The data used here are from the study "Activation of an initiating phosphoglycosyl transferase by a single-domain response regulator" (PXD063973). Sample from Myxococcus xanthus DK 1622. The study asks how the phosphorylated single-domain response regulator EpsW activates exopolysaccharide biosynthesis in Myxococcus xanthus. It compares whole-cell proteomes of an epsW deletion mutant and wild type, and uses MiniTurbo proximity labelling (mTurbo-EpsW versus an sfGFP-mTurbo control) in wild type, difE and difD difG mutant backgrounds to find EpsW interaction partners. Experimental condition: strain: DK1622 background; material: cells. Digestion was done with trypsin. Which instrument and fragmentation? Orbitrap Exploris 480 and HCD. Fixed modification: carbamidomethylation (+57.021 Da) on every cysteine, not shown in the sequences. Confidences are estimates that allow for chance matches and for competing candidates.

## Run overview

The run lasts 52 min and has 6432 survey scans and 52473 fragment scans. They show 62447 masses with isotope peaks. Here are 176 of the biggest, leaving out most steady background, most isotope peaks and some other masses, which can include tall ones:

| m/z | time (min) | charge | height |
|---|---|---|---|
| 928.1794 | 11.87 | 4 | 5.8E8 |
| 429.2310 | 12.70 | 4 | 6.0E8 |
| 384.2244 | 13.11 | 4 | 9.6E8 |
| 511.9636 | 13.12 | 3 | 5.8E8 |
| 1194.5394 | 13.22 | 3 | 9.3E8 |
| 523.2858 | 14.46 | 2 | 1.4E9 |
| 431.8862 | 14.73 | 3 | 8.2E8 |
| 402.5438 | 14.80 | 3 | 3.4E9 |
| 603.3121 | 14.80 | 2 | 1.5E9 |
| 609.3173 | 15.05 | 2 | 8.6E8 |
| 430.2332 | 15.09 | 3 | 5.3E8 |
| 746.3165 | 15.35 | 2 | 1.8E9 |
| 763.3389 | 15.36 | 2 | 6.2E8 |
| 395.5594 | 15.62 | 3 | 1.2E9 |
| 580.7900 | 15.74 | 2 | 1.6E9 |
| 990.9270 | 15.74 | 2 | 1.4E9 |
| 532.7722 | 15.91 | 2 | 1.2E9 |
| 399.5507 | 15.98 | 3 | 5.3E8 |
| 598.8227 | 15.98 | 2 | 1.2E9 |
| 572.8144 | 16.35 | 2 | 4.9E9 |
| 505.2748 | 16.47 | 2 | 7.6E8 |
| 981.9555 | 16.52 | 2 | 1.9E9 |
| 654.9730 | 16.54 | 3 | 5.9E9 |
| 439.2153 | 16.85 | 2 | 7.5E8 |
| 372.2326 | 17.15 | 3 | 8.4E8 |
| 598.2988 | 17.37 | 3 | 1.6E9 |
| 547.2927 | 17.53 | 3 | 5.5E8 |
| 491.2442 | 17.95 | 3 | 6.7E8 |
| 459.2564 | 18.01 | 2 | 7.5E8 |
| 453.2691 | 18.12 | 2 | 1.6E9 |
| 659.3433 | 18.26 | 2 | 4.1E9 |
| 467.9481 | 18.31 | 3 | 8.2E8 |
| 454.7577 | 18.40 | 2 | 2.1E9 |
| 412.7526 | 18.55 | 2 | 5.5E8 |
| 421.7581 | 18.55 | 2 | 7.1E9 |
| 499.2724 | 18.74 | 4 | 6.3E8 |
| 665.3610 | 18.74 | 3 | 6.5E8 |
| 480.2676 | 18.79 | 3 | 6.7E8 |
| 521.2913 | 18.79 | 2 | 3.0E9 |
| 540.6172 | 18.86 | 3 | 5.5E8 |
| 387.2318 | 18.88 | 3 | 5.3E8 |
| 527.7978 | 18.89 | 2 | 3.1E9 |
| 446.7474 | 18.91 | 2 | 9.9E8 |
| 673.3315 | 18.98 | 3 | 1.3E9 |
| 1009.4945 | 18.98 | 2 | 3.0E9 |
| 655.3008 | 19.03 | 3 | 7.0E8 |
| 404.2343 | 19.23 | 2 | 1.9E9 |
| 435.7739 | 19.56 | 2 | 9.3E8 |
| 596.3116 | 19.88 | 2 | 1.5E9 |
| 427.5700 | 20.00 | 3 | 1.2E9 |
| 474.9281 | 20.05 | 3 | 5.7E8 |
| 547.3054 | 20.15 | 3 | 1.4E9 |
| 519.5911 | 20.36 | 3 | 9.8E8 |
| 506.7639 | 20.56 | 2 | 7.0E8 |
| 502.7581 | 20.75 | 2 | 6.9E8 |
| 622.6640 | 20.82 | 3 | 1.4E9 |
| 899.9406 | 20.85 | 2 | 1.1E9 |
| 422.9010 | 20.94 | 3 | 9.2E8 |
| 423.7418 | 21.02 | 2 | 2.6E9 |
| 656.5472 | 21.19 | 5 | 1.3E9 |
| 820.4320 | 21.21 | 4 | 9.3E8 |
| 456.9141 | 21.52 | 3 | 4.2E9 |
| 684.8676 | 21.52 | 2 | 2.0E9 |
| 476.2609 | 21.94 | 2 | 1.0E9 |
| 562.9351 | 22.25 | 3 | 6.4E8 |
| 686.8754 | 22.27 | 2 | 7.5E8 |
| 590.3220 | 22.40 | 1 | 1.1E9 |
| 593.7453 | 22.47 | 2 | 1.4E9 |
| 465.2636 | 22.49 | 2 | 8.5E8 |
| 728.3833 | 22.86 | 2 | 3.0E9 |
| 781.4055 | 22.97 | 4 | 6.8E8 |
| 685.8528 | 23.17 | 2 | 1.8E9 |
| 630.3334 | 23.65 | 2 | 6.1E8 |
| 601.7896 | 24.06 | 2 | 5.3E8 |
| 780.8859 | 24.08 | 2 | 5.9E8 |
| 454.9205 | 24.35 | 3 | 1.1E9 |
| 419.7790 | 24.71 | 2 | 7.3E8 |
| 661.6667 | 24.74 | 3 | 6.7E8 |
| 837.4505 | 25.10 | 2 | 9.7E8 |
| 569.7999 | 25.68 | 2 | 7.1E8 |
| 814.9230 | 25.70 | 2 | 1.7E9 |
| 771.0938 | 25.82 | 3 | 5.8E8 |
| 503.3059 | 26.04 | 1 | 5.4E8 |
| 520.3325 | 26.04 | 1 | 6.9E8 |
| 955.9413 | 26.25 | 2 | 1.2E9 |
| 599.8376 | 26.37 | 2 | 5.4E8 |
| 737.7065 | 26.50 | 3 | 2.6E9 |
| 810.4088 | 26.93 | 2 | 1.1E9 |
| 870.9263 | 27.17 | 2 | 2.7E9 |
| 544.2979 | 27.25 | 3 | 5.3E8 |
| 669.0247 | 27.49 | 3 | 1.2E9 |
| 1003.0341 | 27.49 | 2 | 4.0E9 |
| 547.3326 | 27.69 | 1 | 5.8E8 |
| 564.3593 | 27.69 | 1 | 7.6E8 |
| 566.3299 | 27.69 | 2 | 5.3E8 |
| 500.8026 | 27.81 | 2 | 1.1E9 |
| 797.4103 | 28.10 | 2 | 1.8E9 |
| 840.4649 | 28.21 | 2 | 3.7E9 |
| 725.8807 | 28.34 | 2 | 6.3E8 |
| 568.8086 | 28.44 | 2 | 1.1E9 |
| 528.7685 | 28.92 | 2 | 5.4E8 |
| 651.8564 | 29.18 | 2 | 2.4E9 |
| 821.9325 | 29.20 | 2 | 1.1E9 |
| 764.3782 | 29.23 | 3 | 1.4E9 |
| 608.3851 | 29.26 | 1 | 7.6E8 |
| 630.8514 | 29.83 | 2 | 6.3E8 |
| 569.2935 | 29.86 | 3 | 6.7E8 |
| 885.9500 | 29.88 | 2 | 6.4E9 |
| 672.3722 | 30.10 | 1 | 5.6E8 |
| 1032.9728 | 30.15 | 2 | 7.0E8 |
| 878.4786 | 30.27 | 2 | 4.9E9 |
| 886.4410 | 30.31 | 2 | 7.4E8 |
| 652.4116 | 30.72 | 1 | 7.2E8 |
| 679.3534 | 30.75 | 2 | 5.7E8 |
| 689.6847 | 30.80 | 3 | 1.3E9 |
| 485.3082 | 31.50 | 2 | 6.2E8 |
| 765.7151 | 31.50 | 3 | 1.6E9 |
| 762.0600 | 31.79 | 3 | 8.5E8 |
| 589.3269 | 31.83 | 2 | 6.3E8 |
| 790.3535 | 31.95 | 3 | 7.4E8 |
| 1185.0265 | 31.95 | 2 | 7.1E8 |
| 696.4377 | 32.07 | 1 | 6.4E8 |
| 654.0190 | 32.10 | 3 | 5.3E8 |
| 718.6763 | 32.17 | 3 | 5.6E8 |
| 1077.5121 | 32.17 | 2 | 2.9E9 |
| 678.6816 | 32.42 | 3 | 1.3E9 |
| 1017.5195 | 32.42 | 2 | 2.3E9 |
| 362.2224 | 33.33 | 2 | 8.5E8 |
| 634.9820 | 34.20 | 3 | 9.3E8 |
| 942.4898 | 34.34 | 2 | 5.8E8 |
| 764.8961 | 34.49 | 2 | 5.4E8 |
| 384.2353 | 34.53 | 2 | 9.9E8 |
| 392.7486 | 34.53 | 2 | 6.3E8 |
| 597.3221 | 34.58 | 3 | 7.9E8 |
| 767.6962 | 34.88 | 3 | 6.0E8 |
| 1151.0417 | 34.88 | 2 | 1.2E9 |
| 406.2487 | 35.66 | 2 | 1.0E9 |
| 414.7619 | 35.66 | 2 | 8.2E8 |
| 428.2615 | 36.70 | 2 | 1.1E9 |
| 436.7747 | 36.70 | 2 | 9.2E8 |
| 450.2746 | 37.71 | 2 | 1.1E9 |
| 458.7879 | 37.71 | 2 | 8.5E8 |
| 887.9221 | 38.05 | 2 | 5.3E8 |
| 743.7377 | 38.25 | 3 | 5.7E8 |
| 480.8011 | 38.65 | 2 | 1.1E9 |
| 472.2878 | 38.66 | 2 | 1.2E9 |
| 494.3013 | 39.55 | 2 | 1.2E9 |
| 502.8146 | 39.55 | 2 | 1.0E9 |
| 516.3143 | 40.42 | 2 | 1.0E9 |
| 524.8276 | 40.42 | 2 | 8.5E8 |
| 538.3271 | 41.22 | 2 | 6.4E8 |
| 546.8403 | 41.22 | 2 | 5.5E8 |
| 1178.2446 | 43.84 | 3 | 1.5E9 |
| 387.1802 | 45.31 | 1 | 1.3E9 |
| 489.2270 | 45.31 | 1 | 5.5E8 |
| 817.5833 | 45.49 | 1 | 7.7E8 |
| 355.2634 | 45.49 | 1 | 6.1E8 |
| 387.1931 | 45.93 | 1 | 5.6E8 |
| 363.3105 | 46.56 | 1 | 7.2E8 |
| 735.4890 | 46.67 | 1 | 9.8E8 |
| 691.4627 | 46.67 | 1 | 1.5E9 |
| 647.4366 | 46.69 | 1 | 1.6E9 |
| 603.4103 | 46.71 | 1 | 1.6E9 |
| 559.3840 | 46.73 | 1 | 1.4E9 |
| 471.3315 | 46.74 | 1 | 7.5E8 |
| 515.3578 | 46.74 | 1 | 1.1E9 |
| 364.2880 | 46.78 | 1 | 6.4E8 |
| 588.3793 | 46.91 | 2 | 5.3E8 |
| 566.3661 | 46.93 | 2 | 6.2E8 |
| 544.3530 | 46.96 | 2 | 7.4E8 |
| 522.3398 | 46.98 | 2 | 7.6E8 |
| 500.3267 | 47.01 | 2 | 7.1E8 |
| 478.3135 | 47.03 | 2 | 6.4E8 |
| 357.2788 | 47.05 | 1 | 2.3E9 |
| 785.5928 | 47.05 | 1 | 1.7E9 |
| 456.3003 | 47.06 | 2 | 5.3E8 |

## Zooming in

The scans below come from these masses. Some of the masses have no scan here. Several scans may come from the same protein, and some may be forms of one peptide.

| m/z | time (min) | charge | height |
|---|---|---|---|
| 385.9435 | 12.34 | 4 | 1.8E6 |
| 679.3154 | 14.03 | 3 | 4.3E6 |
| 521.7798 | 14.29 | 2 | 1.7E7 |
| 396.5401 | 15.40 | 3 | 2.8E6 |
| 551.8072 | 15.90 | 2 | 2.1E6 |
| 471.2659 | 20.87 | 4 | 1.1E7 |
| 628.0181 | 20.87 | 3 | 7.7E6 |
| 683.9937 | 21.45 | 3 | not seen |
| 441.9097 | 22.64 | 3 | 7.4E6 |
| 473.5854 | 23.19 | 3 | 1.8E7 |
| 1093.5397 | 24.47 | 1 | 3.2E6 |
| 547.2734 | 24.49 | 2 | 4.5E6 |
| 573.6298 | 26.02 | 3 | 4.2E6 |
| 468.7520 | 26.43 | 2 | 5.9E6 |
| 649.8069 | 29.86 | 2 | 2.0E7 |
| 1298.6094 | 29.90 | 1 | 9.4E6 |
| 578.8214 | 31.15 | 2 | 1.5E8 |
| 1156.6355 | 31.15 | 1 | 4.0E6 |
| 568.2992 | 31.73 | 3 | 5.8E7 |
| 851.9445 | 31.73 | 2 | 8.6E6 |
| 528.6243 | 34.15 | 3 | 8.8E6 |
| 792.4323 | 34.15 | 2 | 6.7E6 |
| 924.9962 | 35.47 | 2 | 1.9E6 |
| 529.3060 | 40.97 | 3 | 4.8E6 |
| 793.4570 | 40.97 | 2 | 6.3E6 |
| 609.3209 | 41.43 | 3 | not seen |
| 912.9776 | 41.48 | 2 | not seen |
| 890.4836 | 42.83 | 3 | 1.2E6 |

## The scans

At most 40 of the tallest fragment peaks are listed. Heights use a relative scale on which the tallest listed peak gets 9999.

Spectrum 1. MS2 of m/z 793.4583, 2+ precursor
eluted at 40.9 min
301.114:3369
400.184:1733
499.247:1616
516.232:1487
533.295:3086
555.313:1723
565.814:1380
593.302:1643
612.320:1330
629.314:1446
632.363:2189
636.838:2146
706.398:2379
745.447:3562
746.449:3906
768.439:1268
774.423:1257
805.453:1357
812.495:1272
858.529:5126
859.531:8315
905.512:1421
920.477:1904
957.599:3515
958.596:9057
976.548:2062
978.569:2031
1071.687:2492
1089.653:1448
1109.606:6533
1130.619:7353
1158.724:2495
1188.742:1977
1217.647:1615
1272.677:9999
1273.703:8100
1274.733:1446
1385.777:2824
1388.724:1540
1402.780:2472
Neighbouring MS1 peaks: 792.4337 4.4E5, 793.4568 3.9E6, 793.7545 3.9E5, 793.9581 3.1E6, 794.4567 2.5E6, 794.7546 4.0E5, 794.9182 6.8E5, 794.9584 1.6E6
Assignment: LAEDSLVILVSEAVK
Confidence: 90%
Annotated peaks:
516.232 b5
533.295 y5
629.314 b6
632.363 y6
745.447 y7
858.529 y8
957.599 y9

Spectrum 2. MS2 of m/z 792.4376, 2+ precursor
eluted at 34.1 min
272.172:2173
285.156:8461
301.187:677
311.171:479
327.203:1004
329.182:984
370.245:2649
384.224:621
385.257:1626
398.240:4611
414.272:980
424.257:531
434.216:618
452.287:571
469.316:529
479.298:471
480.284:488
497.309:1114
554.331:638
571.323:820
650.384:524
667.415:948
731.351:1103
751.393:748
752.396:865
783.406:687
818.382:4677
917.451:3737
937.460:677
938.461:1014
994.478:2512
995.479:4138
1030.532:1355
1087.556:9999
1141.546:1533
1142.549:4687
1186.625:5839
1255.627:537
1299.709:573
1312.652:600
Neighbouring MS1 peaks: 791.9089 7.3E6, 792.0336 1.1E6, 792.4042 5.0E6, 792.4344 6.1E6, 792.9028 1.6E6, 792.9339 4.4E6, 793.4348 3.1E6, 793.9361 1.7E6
Assignment: AVNIVGLVSCADLPR
Confidence: 90%
Annotated peaks:
272.172 y2
285.156 b3
327.203 internal VNI
370.245 a4
384.224 internal NIVG
385.257 y3
398.240 b4
469.316 a5
479.298 b5-H2O
480.284 b5-NH3
497.309 b5
554.331 b6
571.323 y5
650.384 b7-NH3
667.415 b7
731.351 y6
818.382 y7
917.451 y8
1030.532 y9
1087.556 y10
1186.625 y11
1299.709 y12
Probable second peptide in the scan: LGTGLFGGEGFIMQR/2 at m/z 791.91, with b4 329.182, y3 434.216, y6 751.393, y8 937.460, y9 994.478, y10 1141.546

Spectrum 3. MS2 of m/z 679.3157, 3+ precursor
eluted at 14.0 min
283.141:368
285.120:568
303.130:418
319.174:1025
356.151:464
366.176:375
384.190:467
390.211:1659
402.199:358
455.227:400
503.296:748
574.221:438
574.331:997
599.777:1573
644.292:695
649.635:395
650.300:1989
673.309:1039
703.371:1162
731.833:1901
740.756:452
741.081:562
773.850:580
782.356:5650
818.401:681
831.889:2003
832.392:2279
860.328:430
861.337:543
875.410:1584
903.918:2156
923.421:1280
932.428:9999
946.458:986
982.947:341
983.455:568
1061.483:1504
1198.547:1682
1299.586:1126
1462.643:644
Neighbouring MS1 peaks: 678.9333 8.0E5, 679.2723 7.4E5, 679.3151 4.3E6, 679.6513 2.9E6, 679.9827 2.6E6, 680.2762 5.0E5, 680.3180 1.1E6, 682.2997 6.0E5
Assignment: ATGGSVTYTHDQDEALAGSR
Confidence: 99%
Annotated peaks:
303.130 internal TGGS
319.174 y3
390.211 y4
455.227 b6-H2O
503.296 y5
574.331 y6
599.777 y11(2+)
650.300 y12(2+)
673.309 p-H2O(3+)
703.371 y7
731.833 y13(2+)
773.850 y14-NH3(2+)
782.356 y14(2+)
818.401 y8
831.889 y15(2+)
832.392 y15(2+) iso1
875.410 y16(2+)
903.918 y17(2+)
923.421 y18-H2O(2+)
932.428 y18(2+)
946.458 y9
982.947 y19(2+)
983.455 y19(2+) iso1
1061.483 y10
1198.547 y11
1299.586 y12
1462.643 y13

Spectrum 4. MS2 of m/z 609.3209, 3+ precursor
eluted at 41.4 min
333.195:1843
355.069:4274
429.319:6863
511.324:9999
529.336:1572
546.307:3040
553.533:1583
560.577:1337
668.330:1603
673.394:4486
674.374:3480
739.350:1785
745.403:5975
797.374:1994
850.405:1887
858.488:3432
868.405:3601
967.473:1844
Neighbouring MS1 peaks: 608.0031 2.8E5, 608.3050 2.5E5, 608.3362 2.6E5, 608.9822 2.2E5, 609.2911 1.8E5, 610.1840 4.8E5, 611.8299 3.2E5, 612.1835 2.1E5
Assignment: DLGPEGVEAVLAQAAAWK isolated at M+1
Confidence: 90%
Annotated peaks:
333.195 y2
546.307 y5
668.330 b7
674.374 y6
745.403 y7
797.374 b8
850.405 b9-H2O
858.488 y8
868.405 b9
967.473 b10

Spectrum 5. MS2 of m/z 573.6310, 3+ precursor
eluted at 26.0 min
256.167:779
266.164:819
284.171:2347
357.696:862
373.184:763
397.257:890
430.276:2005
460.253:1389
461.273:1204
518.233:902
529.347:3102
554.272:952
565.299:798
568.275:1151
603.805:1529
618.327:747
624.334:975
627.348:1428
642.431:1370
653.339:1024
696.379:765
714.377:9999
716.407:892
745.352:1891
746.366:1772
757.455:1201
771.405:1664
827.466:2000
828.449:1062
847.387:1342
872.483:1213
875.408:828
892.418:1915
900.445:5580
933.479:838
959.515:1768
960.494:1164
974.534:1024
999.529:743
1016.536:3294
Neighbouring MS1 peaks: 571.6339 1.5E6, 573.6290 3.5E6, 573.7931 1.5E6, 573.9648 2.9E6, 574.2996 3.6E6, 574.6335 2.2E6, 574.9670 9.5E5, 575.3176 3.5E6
Assignment: LQEM[Oxidation]LNFISTEIHK
Confidence: 99%
Annotated peaks:
266.164 y2-H2O
284.171 y2
357.696 y6(2+)
397.257 y3
518.233 b4
627.348 y5
696.379 y6-H2O
714.377 y6
745.352 b6
827.466 y7
875.408 b7-NH3
892.418 b7
974.534 y8
Probable second peptide in the scan: FVEFYGSGLK/2 at m/z 573.80, with y5 461.273, y6 624.334, y7 771.405, y8 900.445

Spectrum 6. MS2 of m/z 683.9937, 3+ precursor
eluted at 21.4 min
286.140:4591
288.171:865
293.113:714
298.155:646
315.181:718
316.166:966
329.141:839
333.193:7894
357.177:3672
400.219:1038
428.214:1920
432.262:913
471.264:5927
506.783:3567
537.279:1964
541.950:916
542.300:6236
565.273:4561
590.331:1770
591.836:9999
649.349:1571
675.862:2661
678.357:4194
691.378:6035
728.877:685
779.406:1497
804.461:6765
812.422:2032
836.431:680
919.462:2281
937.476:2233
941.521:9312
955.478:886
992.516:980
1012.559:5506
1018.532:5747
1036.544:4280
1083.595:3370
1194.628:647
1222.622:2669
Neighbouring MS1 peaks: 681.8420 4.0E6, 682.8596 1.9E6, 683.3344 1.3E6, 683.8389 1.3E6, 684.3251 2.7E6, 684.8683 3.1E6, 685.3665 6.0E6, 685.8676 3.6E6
Assignment: not identified
A peptide near this m/z would explain some peaks: ADVAAHITGTVWK/2 at m/z 684.87, with b3 286.140, y2 333.193, b4 357.177, b5 428.214, y3 432.262, b6 565.273, y5 590.331, b7 678.357, y6 691.378, b8 779.406, y7 804.461, b9 836.431, b10 937.476, y8 941.521, y9 1012.559, b11 1036.544, y10 1083.595, b12 1222.622

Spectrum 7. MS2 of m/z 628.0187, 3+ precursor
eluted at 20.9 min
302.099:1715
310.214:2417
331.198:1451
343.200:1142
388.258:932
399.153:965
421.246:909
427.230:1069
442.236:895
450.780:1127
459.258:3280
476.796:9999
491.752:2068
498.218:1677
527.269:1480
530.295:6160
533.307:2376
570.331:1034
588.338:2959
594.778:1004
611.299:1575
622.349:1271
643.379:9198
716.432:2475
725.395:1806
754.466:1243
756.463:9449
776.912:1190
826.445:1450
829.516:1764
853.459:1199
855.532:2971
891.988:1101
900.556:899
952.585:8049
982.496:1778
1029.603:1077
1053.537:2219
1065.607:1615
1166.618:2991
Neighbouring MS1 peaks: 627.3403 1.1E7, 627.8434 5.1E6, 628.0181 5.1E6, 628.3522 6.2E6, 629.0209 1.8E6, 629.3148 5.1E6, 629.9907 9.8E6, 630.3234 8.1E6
Assignment: VADRPSVQEALKAEGLAK
Confidence: 99%
Annotated peaks:
388.258 y4
427.230 b8(2+)
442.236 b4
450.780 y9(2+)
491.752 b9(2+)
527.269 b10(2+)
570.331 y6-H2O
588.338 y6
622.349 p-NH3(3+)
716.432 y7
725.395 b7
829.516 y8
853.459 b8
891.988 y17(2+)
900.556 y9
982.496 b9
1029.603 y10
1053.537 b10
1166.618 b11
Probable second peptide in the scan: GDEPVIIAGASPK/2 at m/z 627.34, with b3 302.099, y3 331.198, b4 399.153, y5 459.258, b5 498.218, y6 530.295, y7 643.379, y8 756.463, y9 855.532, y10 952.585

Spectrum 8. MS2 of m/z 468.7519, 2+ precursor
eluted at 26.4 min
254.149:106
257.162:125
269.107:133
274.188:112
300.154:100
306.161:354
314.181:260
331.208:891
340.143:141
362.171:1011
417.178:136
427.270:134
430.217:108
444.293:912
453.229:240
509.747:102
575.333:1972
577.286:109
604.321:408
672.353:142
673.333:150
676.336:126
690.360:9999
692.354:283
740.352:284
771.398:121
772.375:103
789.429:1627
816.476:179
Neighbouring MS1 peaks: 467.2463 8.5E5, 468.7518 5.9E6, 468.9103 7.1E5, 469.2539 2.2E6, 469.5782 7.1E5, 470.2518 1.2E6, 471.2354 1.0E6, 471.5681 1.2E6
Assignment: FVDMLGVR
Confidence: 99%
Annotated peaks:
257.162 y2-NH3
274.188 y2
314.181 y3-NH3
331.208 y3
362.171 b3
417.178 internal DMLG
427.270 y4-NH3
444.293 y4
575.333 y5
672.353 y6-H2O
673.333 y6-NH3
690.360 y6
789.429 y7

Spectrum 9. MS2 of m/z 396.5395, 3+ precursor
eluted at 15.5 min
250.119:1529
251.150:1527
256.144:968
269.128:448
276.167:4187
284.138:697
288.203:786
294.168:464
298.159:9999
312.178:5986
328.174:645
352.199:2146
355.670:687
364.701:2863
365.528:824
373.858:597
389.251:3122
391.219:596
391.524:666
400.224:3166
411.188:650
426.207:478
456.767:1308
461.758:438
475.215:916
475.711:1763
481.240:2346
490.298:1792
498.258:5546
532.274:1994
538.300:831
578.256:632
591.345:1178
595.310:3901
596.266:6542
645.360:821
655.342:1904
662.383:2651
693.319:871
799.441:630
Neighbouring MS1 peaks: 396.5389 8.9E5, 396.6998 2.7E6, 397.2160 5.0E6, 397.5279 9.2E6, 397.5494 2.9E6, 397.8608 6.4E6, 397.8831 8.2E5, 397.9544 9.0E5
Assignment: FKTTDFSSVR
Confidence: 85%
Annotated peaks:
276.167 b2
298.159 y5(2+)
355.670 y6(2+)
595.310 y5
693.319 y6-NH3

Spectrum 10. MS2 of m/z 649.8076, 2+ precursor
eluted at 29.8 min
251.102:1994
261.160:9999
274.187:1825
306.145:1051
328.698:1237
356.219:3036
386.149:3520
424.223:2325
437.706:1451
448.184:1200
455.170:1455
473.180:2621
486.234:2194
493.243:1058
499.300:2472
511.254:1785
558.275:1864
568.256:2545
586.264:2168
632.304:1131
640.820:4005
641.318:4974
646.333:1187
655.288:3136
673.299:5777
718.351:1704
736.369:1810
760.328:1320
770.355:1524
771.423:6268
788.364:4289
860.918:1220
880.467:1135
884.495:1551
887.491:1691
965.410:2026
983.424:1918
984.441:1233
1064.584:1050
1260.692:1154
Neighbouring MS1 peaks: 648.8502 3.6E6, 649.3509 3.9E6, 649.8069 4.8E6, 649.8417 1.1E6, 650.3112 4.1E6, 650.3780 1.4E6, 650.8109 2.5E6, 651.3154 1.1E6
Assignment: LFYSPGACSLSP
Confidence: 90%
Annotated peaks:
261.160 b2
386.149 internal PGAC
424.223 b3
448.184 internal CSLS
473.180 internal PGACS
493.243 b4-H2O
511.254 b4
586.264 internal PGACSL
673.299 y7-H2O
718.351 b7-H2O
736.369 b7
770.355 y8-H2O
788.364 y8
965.410 b9-H2O
983.424 b9

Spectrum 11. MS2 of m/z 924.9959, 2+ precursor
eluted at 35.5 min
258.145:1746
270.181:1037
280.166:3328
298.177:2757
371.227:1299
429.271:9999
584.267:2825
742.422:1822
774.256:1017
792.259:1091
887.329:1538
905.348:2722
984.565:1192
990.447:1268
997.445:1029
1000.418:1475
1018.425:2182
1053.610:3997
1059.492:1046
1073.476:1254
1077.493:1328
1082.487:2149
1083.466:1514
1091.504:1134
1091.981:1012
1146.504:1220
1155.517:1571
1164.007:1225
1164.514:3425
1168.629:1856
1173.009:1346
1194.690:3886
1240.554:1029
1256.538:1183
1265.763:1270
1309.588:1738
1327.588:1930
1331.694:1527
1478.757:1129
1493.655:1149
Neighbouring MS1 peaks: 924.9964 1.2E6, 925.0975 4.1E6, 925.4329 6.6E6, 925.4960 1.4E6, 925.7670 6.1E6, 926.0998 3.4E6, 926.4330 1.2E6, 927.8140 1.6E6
Assignment: SVALFYDPTLPLGASAAR
Confidence: 90%
Annotated peaks:
258.145 b3
371.227 b4
742.422 y8
1053.610 y11
1168.629 y12
1331.694 y13
1478.757 y14

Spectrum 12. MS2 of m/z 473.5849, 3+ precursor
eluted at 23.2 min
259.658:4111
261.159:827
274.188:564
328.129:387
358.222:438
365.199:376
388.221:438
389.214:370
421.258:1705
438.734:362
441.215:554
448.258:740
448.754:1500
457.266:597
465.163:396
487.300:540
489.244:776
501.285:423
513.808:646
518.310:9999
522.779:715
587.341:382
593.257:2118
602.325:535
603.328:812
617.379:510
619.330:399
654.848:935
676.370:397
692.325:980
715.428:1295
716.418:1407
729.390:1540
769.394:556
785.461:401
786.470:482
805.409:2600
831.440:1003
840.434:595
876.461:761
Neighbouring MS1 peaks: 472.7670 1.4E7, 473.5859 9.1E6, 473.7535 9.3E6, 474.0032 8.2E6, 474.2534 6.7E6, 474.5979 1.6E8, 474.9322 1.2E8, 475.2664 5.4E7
Assignment: LFNPAFPDDVKR
Confidence: 70%
Annotated peaks:
261.159 b2
365.199 y6(2+)
438.734 y7(2+)
522.779 y9(2+)
729.390 y6
876.461 y7

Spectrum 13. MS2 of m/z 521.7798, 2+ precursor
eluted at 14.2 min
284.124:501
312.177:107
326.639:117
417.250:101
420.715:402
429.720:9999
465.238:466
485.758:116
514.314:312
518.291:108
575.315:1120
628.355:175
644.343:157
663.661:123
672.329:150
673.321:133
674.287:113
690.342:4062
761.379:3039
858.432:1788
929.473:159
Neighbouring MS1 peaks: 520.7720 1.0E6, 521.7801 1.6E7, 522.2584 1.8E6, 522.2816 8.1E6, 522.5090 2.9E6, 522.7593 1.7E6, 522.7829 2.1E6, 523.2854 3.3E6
Assignment: LAPAN[Deamidated]GTLER
Confidence: 99%
Annotated peaks:
284.124 internal PAN[Deamidated]
417.250 y3
420.715 y8-H2O(2+)
429.720 y8(2+)
465.238 y9(2+)
518.291 y4
575.315 y5
672.329 y6-H2O
673.321 y6-NH3
690.342 y6
761.379 y7
858.432 y8
929.473 y9

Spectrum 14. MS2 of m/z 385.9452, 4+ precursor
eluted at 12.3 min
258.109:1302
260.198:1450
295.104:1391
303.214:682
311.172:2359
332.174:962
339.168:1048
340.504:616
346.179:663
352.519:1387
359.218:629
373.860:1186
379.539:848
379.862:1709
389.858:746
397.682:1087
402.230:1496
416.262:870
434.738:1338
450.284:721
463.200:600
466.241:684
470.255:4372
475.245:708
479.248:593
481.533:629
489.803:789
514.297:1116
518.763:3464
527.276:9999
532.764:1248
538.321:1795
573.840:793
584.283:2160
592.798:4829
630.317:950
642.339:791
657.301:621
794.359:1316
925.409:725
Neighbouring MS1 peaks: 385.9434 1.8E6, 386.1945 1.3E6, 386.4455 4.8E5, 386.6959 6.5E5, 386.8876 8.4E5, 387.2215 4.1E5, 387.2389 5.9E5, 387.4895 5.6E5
Assignment: EGAVMNADRAEHLK
Confidence: 90%
Annotated peaks:
258.109 b3
260.198 y2
339.168 b4-H2O
434.738 y7(2+)
470.255 y8(2+)
518.763 y9-NH3(2+)
527.276 y9(2+)
584.283 y10-NH3(2+)
592.798 y10(2+)

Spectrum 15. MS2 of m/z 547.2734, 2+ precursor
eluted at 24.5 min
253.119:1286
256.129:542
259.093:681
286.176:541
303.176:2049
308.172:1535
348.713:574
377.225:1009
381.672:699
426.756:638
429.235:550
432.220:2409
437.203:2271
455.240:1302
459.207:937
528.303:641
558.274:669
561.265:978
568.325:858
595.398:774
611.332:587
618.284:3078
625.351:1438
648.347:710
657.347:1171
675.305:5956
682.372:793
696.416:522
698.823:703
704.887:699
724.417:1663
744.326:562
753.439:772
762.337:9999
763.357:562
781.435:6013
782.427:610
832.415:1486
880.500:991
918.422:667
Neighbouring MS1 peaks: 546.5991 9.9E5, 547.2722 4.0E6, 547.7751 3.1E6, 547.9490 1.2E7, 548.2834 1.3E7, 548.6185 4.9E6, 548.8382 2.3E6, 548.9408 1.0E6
Assignment: VVSLEEPSAY
Confidence: 90%
Annotated peaks:
253.119 y2
286.176 b3
437.203 y4
528.303 b5
657.347 b6
Probable second peptide in the scan: GIHFLGVGVSGGEEGAR/3 at m/z 547.95, with y3 303.176, b3 308.172, y4 432.220, b4 455.240, y5 561.265, b5 568.325, y6 618.284, y7 675.305, b7 724.417, y8 762.337, b8 781.435, b9 880.500, y10 918.422

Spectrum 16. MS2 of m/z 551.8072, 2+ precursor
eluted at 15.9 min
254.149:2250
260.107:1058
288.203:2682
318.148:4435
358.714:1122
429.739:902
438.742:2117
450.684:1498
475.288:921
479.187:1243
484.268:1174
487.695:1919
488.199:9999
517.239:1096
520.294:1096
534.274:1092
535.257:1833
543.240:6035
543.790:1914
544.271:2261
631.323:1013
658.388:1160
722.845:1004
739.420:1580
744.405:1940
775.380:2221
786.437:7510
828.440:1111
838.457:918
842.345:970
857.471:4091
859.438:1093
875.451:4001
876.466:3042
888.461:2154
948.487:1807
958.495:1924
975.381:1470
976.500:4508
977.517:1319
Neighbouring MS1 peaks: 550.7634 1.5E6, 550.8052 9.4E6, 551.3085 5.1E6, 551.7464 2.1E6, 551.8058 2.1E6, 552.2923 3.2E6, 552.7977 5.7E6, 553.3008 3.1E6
Assignment: not identified

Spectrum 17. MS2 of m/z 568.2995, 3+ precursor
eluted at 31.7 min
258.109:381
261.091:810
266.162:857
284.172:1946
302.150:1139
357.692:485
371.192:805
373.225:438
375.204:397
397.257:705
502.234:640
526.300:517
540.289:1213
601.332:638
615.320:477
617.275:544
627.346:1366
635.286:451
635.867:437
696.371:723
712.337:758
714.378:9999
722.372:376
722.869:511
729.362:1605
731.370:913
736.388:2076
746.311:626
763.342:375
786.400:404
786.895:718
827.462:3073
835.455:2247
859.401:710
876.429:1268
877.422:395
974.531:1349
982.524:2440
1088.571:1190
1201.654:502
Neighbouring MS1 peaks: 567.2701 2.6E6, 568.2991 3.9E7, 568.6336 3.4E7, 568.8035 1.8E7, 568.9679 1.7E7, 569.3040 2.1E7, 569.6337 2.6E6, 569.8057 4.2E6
Against scan 5, this peptide measures about 15.99 Da lighter. Recurring here: scan 5's y2, y3, y5, y6, y6(2+), y7 and y8. Moved by the same mass: scan 5's b4 to 502.234, b6 to 729.362, b7 to 876.429.
Assignment: LQEMLNFISTEIHK
Confidence: 99%
Annotated peaks:
258.109 internal QE
261.091 internal EM
266.162 y2-H2O
284.172 y2
357.692 y6(2+)
371.192 b3
375.204 internal LNF
397.257 y3
502.234 b4
526.300 y4
601.332 y10(2+)
615.320 b5
627.346 y5
696.371 y6-H2O
712.337 b6-NH3
714.378 y6
722.372 y12-H2O(2+)
722.869 y12-NH3(2+)
729.362 b6
731.370 y12(2+)
786.400 y13-H2O(2+)
786.895 y13-NH3(2+)
827.462 y7
859.401 b7-NH3
876.429 b7
974.531 y8
1088.571 y9
1201.654 y10
Probable second peptide in the scan: GPFVDDFLVK/2 at m/z 568.80, with b3 302.150, y6 736.388, y7 835.455, y8 982.524

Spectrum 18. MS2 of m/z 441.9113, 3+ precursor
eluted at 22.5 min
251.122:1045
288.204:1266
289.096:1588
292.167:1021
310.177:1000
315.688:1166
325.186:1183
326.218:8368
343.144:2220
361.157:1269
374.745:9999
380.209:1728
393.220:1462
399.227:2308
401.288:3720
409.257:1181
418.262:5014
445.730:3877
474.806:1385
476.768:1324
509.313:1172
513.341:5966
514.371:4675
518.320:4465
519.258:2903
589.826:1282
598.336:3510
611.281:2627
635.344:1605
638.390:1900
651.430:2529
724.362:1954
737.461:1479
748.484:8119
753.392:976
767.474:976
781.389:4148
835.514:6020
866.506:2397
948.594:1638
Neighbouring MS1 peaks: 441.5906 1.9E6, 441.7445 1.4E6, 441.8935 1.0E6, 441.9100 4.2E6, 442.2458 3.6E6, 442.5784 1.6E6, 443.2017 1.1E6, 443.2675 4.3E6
Assignment: GACSLSPHIILR
Confidence: 99%
Annotated peaks:
288.204 y2
289.096 b3
326.218 y5(2+)
343.144 internal CSL-H2O
361.157 internal CSL
374.745 y6(2+)
399.227 y10(3+)
401.288 y3
409.257 y7-H2O(2+)
418.262 y7(2+)
474.806 y8(2+)
509.313 y9-H2O(2+)
514.371 y4
518.320 y9(2+)
589.826 y10-NH3(2+)
598.336 y10(2+)
651.430 y5
748.484 y6
835.514 y7
948.594 y8

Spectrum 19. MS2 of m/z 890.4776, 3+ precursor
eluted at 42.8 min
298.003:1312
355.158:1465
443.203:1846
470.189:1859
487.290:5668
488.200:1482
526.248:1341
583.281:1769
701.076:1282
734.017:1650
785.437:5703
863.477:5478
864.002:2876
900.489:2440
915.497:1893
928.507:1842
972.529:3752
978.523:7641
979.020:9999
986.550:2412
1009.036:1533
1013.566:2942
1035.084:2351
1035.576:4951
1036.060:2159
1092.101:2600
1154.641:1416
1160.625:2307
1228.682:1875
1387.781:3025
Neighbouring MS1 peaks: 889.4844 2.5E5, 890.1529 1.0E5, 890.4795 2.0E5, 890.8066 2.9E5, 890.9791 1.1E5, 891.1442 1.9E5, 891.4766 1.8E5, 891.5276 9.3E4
Assignment: LDDGSLLTEGPAIVQFLADQVPDKK
Confidence: 90%
Annotated peaks:
470.189 b5-H2O
487.290 y4
488.200 b5
583.281 b6-H2O
863.477 y16(2+)
900.489 y8
978.523 y18(2+)
979.020 y18(2+) iso1
1013.566 y9
1035.084 y19(2+)
1035.576 y19(2+) iso1
1154.641 y22-H2O(2+)
1160.625 y10
1387.781 y12

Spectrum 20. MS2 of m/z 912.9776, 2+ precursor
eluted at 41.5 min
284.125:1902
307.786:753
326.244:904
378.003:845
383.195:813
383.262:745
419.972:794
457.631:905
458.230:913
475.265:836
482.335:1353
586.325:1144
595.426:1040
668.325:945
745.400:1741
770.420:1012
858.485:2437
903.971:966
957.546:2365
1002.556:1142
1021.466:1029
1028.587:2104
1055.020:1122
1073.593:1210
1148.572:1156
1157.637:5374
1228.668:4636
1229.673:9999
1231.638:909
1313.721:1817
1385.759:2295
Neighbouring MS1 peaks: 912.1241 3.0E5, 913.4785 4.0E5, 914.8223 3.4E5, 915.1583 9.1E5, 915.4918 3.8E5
Assignment: DLGPEGVEAVLAQAAAWK
Confidence: 99%
Annotated peaks:
284.125 internal GPE
383.195 b4
475.265 y4
668.325 b7
745.400 y7
770.420 y15(2+)
858.485 y8
903.971 p-H2O(2+)
957.546 y9
1028.587 y10
1157.637 y11
1313.721 y13

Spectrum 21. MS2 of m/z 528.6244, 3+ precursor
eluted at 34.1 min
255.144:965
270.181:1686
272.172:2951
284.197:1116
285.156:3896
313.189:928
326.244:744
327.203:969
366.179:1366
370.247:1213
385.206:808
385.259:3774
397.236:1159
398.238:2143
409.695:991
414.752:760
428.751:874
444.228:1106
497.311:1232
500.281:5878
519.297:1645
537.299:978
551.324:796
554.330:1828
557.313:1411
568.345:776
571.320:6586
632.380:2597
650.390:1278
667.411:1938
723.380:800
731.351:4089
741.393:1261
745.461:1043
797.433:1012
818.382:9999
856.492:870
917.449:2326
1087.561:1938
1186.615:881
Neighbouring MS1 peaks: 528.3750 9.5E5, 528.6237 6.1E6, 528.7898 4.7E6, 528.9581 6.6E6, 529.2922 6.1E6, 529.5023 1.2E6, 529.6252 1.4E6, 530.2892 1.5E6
The same neutral mass as scan 2, at another charge and at about the same time. Shared peaks include scan 2's y2, y3, y5, y6, y7, y8, y10 and y11.
Assignment: AVNIVGLVSCADLPR
Confidence: 99%
Annotated peaks:
255.144 y2-NH3
270.181 internal IVG
272.172 y2
285.156 b3
327.203 internal VNI
366.179 y6(2+)
370.247 a4
385.259 y3
398.238 b4
409.695 y7(2+)
497.311 b5
500.281 y4
537.299 b6-NH3
554.330 b6
571.320 y5
650.390 b7-NH3
667.411 b7
731.351 y6
818.382 y7
917.449 y8
1087.561 y10
1186.615 y11

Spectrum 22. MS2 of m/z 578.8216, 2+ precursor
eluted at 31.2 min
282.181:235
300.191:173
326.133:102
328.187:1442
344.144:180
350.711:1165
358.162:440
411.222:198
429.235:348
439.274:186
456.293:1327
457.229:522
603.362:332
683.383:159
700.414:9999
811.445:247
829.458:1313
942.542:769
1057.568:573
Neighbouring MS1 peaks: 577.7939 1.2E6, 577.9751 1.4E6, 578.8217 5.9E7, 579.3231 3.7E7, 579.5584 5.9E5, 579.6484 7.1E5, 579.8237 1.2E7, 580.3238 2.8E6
Assignment: VDLEPFPALR
Confidence: 99%
Annotated peaks:
282.181 internal PAL
300.191 a3
328.187 b3
350.711 y6(2+)
358.162 internal DLE
429.235 a4
456.293 y4
457.229 b4
603.362 y5
683.383 y6-NH3
700.414 y6
811.445 y7-H2O
829.458 y7
942.542 y8
1057.568 y9

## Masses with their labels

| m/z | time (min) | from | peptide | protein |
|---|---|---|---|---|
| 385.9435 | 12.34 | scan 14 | EGAVMNADRAEHLK | argF |
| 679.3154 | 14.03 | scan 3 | ATGGSVTYTHDQDEALAGSR | argF |
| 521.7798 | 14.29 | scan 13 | LAPAN[Deamidated]GTLER | gst |
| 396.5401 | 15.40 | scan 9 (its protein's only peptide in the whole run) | FKTTDFSSVR | Long-chain-fatty-acid-CoA ligase (Q1DFS5) (rests on one peptide) |
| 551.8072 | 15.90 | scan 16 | unassigned | - |
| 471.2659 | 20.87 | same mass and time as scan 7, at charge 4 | VADRPSVQEALKAEGLAK | gst |
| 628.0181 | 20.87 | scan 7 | VADRPSVQEALKAEGLAK | gst |
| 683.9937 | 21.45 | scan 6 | unassigned | - |
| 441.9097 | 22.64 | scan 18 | GACSLSPHIILR | gst |
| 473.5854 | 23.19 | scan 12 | LFNPAFPDDVKR (uncertain) | gst, if the peptide is right |
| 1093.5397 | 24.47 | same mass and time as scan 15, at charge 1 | VVSLEEPSAY | Immunity MXAN-0049 protein domain-containing protein (Q1DAJ6) |
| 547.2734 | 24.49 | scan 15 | VVSLEEPSAY | Immunity MXAN-0049 protein domain-containing protein (Q1DAJ6) |
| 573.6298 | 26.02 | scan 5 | LQEM[Oxidation]LNFISTEIHK | gst |
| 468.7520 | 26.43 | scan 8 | FVDMLGVR | argF |
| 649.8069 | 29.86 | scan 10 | LFYSPGACSLSP | gst |
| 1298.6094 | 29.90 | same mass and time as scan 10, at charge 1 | LFYSPGACSLSP | gst |
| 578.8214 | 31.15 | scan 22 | VDLEPFPALR | gst |
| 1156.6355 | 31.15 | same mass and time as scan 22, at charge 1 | VDLEPFPALR | gst |
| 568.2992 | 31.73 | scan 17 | LQEMLNFISTEIHK | gst |
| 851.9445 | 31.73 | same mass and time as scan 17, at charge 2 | LQEMLNFISTEIHK | gst |
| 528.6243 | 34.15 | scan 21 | AVNIVGLVSCADLPR | Immunity MXAN-0049 protein domain-containing protein (Q1DAJ6) |
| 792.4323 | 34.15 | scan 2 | AVNIVGLVSCADLPR | Immunity MXAN-0049 protein domain-containing protein (Q1DAJ6) |
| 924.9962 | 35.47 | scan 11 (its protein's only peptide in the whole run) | SVALFYDPTLPLGASAAR | ABC transporter, permease protein (Q1D0V1) (rests on one peptide) |
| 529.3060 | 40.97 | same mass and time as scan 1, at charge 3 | LAEDSLVILVSEAVK | Immunity MXAN-0049 protein domain-containing protein (Q1DAJ6) |
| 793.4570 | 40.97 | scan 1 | LAEDSLVILVSEAVK | Immunity MXAN-0049 protein domain-containing protein (Q1DAJ6) |
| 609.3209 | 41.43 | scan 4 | DLGPEGVEAVLAQAAAWK isolated at M+1 | argF |
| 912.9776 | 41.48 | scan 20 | DLGPEGVEAVLAQAAAWK | argF |
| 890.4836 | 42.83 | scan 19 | LDDGSLLTEGPAIVQFLADQVPDKK | gst |

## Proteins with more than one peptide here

- Scans 1, 2, 15 and 21: 3 peptides of Immunity MXAN-0049 protein domain-containing protein (MXAN_2099, Q1DAJ6). These scans cover residues 72-86, 118-132 and 145-154 of its 154 residues.
- Scans 3, 4, 8, 14 and 20: 4 peptides of N-succinylornithine carbamoyltransferase (argF, Q1D265). These scans cover residues 9-26, 82-95, 104-111 and 225-244 of its 335 residues.
- Scans 5, 7, 10, 13, 17, 18, 19 and 22: 7 peptides of Glutathione S-transferase (gst, Q1CZB6). These scans cover residues 3-19, 57-91, 94-107, 170-179 and 185-202 of its 202 residues. Scan 12 may belong here too.